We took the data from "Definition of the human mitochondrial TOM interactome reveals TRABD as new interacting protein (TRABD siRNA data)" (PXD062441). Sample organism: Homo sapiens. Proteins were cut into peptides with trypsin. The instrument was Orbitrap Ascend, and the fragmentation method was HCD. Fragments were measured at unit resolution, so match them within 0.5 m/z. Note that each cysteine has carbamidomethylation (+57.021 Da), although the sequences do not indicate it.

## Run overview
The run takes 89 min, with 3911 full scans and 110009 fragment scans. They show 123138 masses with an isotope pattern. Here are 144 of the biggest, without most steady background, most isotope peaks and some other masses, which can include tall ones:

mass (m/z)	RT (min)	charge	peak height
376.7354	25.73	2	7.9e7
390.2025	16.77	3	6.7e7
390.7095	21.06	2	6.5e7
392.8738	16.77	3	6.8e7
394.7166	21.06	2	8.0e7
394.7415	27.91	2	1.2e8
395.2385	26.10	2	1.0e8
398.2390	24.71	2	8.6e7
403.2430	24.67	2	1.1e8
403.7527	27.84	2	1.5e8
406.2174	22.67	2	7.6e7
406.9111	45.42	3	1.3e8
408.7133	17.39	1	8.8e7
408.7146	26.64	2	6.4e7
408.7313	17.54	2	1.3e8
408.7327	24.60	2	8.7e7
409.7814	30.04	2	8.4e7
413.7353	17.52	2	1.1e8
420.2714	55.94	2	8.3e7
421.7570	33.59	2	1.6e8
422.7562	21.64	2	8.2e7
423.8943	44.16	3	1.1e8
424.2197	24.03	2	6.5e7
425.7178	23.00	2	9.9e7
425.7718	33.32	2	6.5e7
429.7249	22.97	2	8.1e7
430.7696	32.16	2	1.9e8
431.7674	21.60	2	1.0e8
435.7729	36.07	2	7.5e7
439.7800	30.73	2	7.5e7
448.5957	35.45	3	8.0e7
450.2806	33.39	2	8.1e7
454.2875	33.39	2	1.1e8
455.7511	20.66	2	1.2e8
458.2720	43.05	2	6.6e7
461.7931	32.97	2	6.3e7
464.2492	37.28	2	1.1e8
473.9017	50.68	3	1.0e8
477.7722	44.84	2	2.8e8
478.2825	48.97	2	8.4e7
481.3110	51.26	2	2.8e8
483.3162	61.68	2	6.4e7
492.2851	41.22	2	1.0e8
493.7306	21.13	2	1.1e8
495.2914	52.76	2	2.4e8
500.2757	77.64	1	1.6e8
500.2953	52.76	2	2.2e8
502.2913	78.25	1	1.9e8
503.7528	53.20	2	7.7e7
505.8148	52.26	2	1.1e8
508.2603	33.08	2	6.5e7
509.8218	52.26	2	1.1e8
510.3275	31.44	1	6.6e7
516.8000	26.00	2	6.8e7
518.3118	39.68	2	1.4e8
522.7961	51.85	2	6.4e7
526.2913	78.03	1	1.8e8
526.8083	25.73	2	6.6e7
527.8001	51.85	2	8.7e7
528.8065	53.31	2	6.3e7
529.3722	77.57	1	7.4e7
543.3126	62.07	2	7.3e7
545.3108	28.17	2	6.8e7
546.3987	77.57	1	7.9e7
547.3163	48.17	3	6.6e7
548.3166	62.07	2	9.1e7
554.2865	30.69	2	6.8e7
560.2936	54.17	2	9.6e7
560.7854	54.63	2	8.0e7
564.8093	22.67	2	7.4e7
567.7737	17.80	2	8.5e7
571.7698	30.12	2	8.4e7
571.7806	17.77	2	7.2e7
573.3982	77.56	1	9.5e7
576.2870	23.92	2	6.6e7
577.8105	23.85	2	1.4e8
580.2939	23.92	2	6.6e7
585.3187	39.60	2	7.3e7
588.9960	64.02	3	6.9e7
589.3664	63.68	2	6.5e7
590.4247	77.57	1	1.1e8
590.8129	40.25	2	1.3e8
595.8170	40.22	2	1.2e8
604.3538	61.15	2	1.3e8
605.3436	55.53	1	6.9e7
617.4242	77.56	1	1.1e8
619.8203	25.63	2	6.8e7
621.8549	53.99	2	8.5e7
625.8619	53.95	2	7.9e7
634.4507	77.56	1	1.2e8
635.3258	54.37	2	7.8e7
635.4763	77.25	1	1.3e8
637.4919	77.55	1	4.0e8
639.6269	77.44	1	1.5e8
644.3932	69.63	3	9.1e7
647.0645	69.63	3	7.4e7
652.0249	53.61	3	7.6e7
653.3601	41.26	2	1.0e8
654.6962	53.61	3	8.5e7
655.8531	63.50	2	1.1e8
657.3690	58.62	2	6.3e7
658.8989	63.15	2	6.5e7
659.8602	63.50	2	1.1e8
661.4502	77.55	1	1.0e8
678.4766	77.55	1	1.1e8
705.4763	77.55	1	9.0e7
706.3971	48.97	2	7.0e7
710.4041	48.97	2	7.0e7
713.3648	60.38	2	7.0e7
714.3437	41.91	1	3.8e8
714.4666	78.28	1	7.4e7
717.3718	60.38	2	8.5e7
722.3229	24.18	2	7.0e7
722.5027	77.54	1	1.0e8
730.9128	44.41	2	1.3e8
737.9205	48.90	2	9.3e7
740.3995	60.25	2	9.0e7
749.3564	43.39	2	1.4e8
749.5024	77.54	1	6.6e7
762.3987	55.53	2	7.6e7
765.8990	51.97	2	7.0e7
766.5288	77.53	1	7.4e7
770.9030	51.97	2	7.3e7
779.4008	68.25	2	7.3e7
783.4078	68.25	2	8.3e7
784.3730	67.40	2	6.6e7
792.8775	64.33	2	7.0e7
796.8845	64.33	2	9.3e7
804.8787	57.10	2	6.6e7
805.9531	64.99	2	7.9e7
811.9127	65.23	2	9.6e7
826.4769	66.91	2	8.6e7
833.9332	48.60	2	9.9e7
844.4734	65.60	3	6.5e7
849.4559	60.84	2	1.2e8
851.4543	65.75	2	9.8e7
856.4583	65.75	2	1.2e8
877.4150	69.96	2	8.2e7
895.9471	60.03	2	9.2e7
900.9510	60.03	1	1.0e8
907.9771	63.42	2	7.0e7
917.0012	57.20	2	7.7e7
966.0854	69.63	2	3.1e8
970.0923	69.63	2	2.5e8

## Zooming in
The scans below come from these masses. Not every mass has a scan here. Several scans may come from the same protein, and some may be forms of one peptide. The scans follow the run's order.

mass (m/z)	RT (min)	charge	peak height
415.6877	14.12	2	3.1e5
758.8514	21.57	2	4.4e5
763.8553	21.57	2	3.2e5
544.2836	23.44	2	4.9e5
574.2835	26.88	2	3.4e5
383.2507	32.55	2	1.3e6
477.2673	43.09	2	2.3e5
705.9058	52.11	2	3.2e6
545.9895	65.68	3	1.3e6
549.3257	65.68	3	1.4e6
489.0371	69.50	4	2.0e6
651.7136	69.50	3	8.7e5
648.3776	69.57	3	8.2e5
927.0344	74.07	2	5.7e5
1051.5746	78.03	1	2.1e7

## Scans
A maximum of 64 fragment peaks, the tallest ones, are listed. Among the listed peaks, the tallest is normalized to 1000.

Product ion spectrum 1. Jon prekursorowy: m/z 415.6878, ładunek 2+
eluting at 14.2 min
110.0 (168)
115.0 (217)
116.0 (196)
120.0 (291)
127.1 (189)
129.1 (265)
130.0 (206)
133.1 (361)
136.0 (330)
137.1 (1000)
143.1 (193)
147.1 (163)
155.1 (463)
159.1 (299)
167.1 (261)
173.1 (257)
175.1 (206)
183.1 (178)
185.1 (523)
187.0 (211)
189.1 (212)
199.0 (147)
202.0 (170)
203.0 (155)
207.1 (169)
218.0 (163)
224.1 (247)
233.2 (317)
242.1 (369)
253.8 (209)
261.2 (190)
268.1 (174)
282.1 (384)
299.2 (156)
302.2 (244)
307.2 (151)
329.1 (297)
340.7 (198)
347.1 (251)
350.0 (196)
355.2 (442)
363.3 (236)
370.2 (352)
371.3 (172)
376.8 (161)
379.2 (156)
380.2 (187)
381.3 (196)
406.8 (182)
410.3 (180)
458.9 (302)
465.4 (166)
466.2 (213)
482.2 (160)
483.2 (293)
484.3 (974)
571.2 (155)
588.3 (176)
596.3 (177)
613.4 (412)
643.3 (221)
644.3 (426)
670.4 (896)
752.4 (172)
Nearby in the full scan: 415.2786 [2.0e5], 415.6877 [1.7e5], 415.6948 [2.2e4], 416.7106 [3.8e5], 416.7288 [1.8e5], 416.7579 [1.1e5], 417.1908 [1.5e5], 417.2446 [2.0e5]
First choice: CGEELGR(+10)
Probability: 0.99
Protein: 26S proteasome non-ATPase regulatory subunit 8 (PSMD8, P48556)
Fragment matches: {"a1+": 133.1, "y1-H2O+": 167.1, "y1+": 185.1, "b2+": 218.0, "y2-H2O+": 224.1, "y2+": 242.1, "y5++": 307.2, "b3-H2O+": 329.1, "b3+": 347.1, "y3+": 355.2, "precursor-H2O++": 406.8, "y4+": 484.3, "b5-H2O+": 571.2, "y5-NH3+": 596.3, "y5+": 613.4, "y6+": 670.4}

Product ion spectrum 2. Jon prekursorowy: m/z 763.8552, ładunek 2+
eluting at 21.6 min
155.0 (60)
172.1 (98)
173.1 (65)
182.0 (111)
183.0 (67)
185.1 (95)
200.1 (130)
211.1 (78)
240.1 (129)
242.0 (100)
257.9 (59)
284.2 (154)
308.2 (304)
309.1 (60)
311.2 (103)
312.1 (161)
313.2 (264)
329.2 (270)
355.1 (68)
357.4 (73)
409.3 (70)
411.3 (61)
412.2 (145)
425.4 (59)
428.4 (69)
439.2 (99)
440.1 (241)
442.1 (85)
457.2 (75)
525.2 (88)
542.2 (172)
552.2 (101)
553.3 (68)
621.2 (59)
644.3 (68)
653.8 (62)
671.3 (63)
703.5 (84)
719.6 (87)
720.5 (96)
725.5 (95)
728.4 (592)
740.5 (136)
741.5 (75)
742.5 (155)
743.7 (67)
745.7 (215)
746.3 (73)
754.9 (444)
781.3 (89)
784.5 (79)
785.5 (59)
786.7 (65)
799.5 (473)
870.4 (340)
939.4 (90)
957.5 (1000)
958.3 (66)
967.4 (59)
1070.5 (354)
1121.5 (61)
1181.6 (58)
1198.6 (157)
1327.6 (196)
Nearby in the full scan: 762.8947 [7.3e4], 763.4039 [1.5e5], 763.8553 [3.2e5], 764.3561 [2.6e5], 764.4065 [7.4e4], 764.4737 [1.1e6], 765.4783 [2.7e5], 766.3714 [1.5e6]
First choice: QAEQLSAAGEGGDAGR(+10)
Probability: 0.99
Protein: RNA-binding protein PNO1 (PNO1, Q9NRX1)
Fragment matches: {"a2+": 172.1, "b2-H2O+": 182.0, "y1+": 185.1, "b2+": 200.1, "b3-H2O+": 311.2, "b3-NH3+": 312.1, "y3+": 313.2, "b3+": 329.2, "y4-NH3+": 411.3, "y4+": 428.4, "b4-H2O+": 439.2, "b4-NH3+": 440.1, "b4+": 457.2, "y6-NH3+": 525.2, "y6+": 542.2, "b5-H2O+": 552.2, "y7+": 671.3, "y8+ or b7+": 728.4, "precursor-H2O++": 754.9, "y9-H2O+ or b8-H2O+": 781.3, "y9+": 799.5, "y10+": 870.4, "y11-H2O+": 939.4, "y11+": 957.5, "b10-H2O+": 967.4, "y12+": 1070.5, "y13-NH3+": 1181.6, "y13+": 1198.6, "y14+": 1327.6}

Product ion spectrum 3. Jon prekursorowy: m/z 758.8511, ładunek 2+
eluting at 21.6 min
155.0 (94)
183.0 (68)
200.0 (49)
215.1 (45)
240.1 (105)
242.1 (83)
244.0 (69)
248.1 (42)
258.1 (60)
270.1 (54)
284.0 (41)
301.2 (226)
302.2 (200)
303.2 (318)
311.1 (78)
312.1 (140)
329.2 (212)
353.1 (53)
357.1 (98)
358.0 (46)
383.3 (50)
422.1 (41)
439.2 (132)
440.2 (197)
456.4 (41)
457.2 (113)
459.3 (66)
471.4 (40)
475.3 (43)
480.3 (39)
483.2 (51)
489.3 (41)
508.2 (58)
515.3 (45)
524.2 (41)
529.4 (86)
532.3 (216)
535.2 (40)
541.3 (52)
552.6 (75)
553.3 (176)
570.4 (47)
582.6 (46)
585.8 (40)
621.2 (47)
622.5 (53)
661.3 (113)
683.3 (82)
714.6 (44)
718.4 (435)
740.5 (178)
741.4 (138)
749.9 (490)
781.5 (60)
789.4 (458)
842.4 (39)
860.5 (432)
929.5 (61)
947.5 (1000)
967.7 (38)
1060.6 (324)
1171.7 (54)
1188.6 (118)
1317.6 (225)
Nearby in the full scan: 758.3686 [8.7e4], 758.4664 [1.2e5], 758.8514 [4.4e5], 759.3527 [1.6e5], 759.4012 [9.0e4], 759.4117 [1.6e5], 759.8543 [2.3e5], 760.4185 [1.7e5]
Compared with scan 2, this peptide measures about 10.01 Da lighter. Shared peaks include that scan's b2+, b3+ and b4+. Moved by the same mass: scan 2's y3+ to 303.2, y6+ to 532.3, y7+ to 661.3, y9+ to 789.4, y10+ to 860.5.
First choice: QAEQLSAAGEGGDAGR
Probability: 0.99
Protein: RNA-binding protein PNO1 (PNO1, Q9NRX1)
Fragment matches: {"b2-NH3+": 183.0, "b2+": 200.0, "y2-NH3+": 215.1, "a3+": 301.2, "y3+": 303.2, "b3-H2O+": 311.1, "b3-NH3+": 312.1, "b3+": 329.2, "b4-H2O+": 439.2, "b4-NH3+": 440.2, "b4+": 457.2, "y5+": 475.3, "y6-NH3+": 515.3, "y6+": 532.3, "b5-NH3+": 553.3, "b5+": 570.4, "y7+": 661.3, "y8+": 718.4, "precursor-H2O++": 749.9, "b8-H2O+": 781.5, "y9+": 789.4, "y10-H2O+": 842.4, "y10+": 860.5, "y11-H2O+": 929.5, "y11+": 947.5, "y12+": 1060.6, "y13+": 1188.6, "y14+": 1317.6}

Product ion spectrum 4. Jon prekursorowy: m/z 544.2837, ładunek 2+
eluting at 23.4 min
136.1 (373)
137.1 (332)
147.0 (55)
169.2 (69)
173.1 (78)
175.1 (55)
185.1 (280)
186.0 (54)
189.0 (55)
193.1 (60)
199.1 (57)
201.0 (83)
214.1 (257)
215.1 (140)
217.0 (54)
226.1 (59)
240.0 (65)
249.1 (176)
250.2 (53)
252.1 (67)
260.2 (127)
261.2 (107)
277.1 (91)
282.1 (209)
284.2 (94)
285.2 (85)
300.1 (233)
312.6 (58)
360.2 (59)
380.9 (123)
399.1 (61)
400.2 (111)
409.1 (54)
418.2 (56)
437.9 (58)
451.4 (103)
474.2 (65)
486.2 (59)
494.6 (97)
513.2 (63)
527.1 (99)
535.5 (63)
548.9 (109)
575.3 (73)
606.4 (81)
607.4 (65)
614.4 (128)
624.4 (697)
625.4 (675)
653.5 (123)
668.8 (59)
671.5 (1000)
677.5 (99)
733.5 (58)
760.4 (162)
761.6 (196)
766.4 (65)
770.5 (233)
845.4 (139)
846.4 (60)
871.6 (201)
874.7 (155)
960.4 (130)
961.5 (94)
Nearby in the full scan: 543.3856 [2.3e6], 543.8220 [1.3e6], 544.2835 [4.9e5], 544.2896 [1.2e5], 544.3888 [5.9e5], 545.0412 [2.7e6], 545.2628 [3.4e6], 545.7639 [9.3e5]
First choice: DTTVGTLSQR(+10)
Probability: 0.99
Protein: 26S proteasome non-ATPase regulatory subunit 7 (PSMD7, P51665)
Fragment matches: {"y1+": 185.1, "b2-H2O+": 199.1, "b2+": 217.0, "b3-H2O+": 300.1, "b4-H2O+": 399.1, "y3+": 400.2, "b5+": 474.2, "y4+": 513.2, "precursor-H2O++": 535.5, "b6+": 575.3, "y5+": 614.4, "y6-H2O+": 653.5, "y6+": 671.5, "y7+": 770.5, "y8+": 871.6}

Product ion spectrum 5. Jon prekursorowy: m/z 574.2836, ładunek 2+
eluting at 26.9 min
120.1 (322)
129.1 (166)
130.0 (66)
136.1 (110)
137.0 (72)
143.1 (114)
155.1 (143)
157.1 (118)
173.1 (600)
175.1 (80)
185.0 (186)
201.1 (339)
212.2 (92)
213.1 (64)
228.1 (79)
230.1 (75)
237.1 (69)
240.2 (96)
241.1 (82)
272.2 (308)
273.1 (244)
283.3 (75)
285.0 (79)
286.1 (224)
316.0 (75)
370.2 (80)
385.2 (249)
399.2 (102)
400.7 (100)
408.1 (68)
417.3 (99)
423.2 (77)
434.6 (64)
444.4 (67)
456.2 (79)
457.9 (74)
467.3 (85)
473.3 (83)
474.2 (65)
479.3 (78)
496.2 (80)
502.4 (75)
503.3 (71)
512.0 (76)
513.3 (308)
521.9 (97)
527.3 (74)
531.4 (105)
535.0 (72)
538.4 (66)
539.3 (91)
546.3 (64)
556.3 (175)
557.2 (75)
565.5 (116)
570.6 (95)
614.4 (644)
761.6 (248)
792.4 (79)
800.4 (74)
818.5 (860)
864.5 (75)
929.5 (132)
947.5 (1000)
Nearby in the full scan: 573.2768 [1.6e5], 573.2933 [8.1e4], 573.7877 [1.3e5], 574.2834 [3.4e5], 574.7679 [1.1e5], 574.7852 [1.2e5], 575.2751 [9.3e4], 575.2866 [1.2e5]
First choice: AEEGFTQVTR(+10)
Probability: 0.99
Protein: RNA-binding protein PNO1 (PNO1, Q9NRX1)
Fragment matches: {"imm(F)": 120.1, "a2+": 173.1, "y1+": 185.0, "b2+": 201.1, "y2+": 286.1, "y3+": 385.2, "y4+": 513.3, "precursor-H2O++": 565.5, "y5+": 614.4, "y6+": 761.6, "y7-H2O+": 800.4, "y7+": 818.5, "y8-H2O+": 929.5, "y8+": 947.5}

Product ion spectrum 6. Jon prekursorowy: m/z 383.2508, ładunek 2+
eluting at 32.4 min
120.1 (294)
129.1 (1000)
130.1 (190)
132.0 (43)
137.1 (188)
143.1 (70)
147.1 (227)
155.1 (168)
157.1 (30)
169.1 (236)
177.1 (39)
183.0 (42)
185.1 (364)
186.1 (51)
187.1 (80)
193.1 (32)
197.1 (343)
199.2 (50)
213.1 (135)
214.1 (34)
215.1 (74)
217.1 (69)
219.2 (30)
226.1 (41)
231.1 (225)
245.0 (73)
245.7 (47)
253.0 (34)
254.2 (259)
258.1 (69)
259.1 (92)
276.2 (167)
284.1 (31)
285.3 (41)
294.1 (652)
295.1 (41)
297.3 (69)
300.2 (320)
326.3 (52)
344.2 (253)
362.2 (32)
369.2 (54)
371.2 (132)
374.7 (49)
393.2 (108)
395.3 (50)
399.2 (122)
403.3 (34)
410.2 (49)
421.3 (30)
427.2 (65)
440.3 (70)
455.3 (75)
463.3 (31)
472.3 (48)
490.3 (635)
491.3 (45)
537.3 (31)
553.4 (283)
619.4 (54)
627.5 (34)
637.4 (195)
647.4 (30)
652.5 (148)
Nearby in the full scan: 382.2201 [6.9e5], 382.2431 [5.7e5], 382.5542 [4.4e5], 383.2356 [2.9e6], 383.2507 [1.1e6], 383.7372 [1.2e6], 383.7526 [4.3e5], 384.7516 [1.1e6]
First choice: IVLADVK(+8)
Probability: 0.90
Protein: RNA-binding protein PNO1 (PNO1, Q9NRX1) (or a close relative)
Fragment matches: {"y1-H2O+": 137.1, "y1+": 155.1, "a2+": 185.1, "b2+": 213.1, "y2+": 254.2, "b3+": 326.3, "y3+": 369.2, "y4+": 440.3, "y5+": 553.4, "y6+": 652.5}

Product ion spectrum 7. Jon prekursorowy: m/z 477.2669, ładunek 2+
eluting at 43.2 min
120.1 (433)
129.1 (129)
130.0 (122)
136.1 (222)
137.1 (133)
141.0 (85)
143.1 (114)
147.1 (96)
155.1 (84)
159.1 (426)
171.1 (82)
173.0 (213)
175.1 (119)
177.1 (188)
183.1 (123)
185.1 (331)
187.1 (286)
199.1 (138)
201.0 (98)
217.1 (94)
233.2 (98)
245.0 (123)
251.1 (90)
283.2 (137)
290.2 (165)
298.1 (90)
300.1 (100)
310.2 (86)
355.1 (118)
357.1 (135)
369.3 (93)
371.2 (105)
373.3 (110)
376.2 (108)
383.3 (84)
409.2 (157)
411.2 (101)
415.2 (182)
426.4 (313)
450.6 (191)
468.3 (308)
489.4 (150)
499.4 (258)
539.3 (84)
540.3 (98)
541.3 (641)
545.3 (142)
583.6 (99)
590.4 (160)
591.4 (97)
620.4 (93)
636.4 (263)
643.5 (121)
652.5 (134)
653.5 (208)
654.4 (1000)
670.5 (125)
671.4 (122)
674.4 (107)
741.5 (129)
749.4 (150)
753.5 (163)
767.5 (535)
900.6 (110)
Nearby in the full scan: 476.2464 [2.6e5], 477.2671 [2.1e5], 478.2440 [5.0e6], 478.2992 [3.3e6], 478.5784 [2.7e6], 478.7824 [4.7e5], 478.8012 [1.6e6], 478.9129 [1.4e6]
First choice: DALLDQIR(+10)
Probability: 0.99
Protein: Actin nucleation-promoting factor WASL (WASL, O00401)
Fragment matches: {"a2+": 159.1, "y1+": 185.1, "b2+": 187.1, "y2+": 298.1, "b3+": 300.1, "y3+": 426.4, "precursor-H2O++": 468.3, "y4+": 541.3, "y5-H2O+": 636.4, "y5+": 654.4, "y6+": 767.5}

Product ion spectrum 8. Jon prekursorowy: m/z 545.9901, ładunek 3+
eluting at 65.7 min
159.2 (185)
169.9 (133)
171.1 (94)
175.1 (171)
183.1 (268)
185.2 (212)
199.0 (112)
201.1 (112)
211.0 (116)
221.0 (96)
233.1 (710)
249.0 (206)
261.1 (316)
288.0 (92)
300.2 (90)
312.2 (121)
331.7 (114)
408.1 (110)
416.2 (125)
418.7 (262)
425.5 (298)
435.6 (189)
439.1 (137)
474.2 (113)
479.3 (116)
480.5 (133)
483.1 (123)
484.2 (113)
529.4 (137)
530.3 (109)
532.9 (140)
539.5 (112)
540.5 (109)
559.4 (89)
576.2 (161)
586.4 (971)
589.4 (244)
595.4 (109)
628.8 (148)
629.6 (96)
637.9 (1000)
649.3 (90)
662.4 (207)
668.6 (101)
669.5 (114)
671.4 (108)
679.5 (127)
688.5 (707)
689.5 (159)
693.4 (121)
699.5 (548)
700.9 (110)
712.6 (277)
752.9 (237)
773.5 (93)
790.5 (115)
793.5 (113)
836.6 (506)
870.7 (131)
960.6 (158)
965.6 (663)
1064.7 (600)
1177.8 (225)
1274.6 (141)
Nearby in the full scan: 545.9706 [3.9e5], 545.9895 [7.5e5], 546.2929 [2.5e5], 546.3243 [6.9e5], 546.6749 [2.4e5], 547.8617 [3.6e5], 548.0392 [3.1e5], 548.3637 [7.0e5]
First choice: IFTPIVEHLGLQIR
Probability: 0.99
Protein: RNA-binding protein PNO1 (PNO1, Q9NRX1)
Fragment matches: {"y1+": 175.1, "a2+": 233.1, "b2+": 261.1, "y3+": 416.2, "y7++": 418.7, "y4+": 529.4, "y9++": 532.9, "y5+": 586.4, "y10++": 589.4, "y11++": 637.9, "b6+": 671.4, "y12++": 688.5, "y6+": 699.5, "y7+": 836.6, "y8+": 965.6, "y9+": 1064.7, "y10+": 1177.8, "y11+": 1274.6}

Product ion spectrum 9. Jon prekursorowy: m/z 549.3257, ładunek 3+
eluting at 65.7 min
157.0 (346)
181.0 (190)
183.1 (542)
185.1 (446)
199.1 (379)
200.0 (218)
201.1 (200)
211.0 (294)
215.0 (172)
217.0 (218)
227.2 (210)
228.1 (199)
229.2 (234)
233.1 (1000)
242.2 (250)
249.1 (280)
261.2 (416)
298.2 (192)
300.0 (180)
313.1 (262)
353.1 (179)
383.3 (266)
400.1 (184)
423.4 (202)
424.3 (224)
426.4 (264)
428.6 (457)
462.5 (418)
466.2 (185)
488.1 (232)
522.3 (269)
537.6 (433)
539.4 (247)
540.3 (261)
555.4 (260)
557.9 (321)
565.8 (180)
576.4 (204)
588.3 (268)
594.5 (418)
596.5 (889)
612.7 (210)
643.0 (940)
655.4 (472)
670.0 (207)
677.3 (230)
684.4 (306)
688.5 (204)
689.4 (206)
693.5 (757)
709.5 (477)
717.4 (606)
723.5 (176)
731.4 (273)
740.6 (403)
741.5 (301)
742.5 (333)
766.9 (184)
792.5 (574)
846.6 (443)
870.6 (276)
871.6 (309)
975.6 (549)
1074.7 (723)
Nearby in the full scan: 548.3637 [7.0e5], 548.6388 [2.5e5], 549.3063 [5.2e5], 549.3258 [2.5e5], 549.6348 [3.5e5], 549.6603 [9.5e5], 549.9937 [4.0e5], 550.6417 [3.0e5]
Against scan 8, this peptide measures about 10.01 Da heavier. The peaks in common include that scan's b2+. Moved by the same mass: scan 8's y1+ to 185.1, y3+ to 426.4, y4+ to 539.4, y5+ to 596.5, y6+ to 709.5.
First choice: IFTPIVEHLGLQIR(+10)
Probability: 0.99
Protein: RNA-binding protein PNO1 (PNO1, Q9NRX1)
Fragment matches: {"y1+": 185.1, "a2+": 233.1, "b2+": 261.2, "y2+": 298.2, "y3+": 426.4, "y4+": 539.4, "y10++": 594.5, "y5+": 596.5, "y11++": 643.0, "y12++": 693.5, "y6+": 709.5, "b13++": 731.4, "y13++": 766.9, "y7+": 846.6, "y8+": 975.6, "y9+": 1074.7}

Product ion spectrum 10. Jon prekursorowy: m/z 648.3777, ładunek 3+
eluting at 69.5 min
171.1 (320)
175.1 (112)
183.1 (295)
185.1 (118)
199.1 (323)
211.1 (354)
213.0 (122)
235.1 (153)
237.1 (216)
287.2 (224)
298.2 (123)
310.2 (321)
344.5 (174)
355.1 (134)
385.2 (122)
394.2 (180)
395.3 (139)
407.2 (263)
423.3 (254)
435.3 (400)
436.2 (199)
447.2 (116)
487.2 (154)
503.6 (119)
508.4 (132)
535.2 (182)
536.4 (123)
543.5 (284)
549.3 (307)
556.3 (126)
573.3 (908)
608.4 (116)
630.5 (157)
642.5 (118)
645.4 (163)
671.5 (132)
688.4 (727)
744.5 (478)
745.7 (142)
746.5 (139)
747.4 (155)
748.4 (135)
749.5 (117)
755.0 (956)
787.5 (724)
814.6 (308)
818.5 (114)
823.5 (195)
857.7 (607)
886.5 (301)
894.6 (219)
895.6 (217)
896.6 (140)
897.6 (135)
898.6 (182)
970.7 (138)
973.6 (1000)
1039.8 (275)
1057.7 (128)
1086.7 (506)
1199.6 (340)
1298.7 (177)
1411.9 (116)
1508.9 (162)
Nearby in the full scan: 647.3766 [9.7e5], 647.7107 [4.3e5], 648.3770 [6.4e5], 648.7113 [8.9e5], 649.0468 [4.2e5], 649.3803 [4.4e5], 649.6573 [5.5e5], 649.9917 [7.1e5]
First choice: VVVHPLVLLSVVDHFNR
Probability: 0.99
Protein: 26S proteasome non-ATPase regulatory subunit 7 (PSMD7, P51665)
Fragment matches: {"a2+": 171.1, "y1+": 175.1, "b2+": 199.1, "y4++": 287.2, "b3+": 298.2, "y6++": 394.2, "b4+": 435.3, "y8++": 487.2, "b14+++ or y13+++": 503.6, "y14+++": 549.3, "y4-NH3+": 556.3, "y4+": 573.3, "precursor-H2O+++": 642.5, "b6+": 645.4, "y5+": 688.4, "b7+": 744.5, "y6+": 787.5, "y14-H2O++": 814.6, "y14++": 823.5, "b8+": 857.7, "y7+": 886.5, "b9+": 970.7, "y8+": 973.6, "b10+": 1057.7, "y9+": 1086.7, "y10+": 1199.6, "y11+": 1298.7, "y12+": 1411.9, "y13+": 1508.9}

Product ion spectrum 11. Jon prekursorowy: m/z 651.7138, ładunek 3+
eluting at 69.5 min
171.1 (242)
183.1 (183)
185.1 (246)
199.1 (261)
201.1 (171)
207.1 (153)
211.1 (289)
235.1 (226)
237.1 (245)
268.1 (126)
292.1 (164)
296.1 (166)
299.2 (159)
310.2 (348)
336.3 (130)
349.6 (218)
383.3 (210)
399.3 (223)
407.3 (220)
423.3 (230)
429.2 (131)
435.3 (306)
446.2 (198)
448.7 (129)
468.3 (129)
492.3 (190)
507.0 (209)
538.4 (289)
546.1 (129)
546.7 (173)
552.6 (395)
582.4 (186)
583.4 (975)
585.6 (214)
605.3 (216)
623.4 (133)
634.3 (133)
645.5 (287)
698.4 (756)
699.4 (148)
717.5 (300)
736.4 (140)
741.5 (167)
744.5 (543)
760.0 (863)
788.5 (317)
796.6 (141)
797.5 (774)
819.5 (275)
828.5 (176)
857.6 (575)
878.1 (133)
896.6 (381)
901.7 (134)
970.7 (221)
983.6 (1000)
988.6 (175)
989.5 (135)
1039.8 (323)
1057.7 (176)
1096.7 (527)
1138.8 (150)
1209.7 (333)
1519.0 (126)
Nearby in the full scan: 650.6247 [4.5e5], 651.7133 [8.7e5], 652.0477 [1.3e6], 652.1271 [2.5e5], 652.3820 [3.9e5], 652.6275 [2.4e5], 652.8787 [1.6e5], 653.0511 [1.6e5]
Against scan 10, this peptide measures about 10.01 Da heavier. The peaks in common include that scan's b2+, b4+, b6+, b7+, b8+, b9+ and b10+. Moved by the same mass, divided by the ion's charge: scan 10's y1+ to 185.1, y4+ to 583.4, y5+ to 698.4, y6+ to 797.5, y6++ to 399.3.
First choice: VVVHPLVLLSVVDHFNR(+10)
Probability: 0.99
Protein: 26S proteasome non-ATPase regulatory subunit 7 (PSMD7, P51665)
Fragment matches: {"a2+": 171.1, "y1+": 185.1, "b2+": 199.1, "y2+": 299.2, "y6++": 399.3, "a4+": 407.3, "y3-NH3+ or b8++": 429.2, "b4+": 435.3, "y3+": 446.2, "y7++": 448.7, "y8++": 492.3, "b15+++": 552.6, "y4+": 583.4, "y10++": 605.3, "b6+": 645.5, "y5+": 698.4, "y5+ isotope": 699.4, "b7+": 744.5, "y13++": 760.0, "y6+": 797.5, "b8+": 857.6, "y15++": 878.1, "y7+": 896.6, "b9+": 970.7, "y8+": 983.6, "b10-H2O+": 1039.8, "b10+": 1057.7, "y9+": 1096.7, "b11-H2O+": 1138.8, "y10+": 1209.7, "y13+": 1519.0}

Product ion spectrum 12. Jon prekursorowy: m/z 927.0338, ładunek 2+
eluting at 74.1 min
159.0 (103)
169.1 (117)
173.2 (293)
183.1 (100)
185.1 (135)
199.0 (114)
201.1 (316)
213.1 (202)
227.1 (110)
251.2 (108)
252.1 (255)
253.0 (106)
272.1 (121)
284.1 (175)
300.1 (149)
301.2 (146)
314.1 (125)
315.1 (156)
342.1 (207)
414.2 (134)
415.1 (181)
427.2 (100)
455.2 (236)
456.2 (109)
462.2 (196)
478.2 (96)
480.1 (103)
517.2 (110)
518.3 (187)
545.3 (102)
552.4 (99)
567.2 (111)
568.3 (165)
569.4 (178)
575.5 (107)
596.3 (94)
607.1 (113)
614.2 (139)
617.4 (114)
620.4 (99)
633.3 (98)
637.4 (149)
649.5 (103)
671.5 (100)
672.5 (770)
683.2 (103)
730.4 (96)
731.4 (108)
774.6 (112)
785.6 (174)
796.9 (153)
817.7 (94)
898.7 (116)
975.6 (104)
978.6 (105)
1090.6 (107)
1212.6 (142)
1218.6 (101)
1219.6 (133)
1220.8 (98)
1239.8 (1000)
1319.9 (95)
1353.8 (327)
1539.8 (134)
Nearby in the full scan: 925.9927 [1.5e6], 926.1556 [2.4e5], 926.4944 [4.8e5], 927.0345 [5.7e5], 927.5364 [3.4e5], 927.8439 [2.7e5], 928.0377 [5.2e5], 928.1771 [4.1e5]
First choice: TVLWNPEDLIPLPIPK(+8)
Probability: 0.99
Protein: Zinc finger CCCH domain-containing protein 4 (ZC3H4, Q9UPT8)
Fragment matches: {"imm(W)": 159.0, "a2+": 173.2, "b2-H2O+": 183.1, "b2+": 201.1, "y2+": 252.1, "b3+": 314.1, "y4+": 462.2, "y5+": 575.5, "b5-H2O+": 596.3, "b5+": 614.2, "y11++": 620.4, "y6+": 672.5, "a6+": 683.2, "y7+": 785.6, "y8+": 898.7, "y11+": 1239.8, "y12+": 1353.8, "y13+": 1539.8}

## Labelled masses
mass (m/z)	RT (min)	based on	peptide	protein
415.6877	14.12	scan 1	CGEELGR(+10)	PSMD8
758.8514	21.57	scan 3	QAEQLSAAGEGGDAGR	PNO1
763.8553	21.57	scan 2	QAEQLSAAGEGGDAGR(+10)	PNO1
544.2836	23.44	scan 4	DTTVGTLSQR(+10)	PSMD7
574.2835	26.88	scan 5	AEEGFTQVTR(+10)	PNO1
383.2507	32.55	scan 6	IVLADVK(+8)	PNO1 (or a close relative)
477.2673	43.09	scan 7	DALLDQIR(+10)	WASL
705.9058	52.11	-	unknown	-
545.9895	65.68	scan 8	IFTPIVEHLGLQIR	PNO1
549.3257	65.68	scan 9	IFTPIVEHLGLQIR(+10)	PNO1
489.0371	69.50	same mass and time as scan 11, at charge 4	VVVHPLVLLSVVDHFNR(+10)	PSMD7
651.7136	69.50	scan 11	VVVHPLVLLSVVDHFNR(+10)	PSMD7
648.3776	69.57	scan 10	VVVHPLVLLSVVDHFNR	PSMD7
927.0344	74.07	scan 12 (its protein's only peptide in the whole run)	TVLWNPEDLIPLPIPK(+8)	ZC3H4 (rests on one peptide)
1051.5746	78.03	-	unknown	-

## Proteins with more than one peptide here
- Scans 2, 3, 5, 6, 8 and 9: 4 peptides of RNA-binding protein PNO1 (PNO1, Q9NRX1). These scans cover residues 12-21, 31-46, 95-108 and 202-208 of its 252 residues. 1 of the peptides could also come from a close relative.
- Scans 4, 10 and 11: 2 peptides of 26S proteasome non-ATPase regulatory subunit 7 (PSMD7, P51665). These scans cover residues 9-25 and 181-190 of its 324 residues.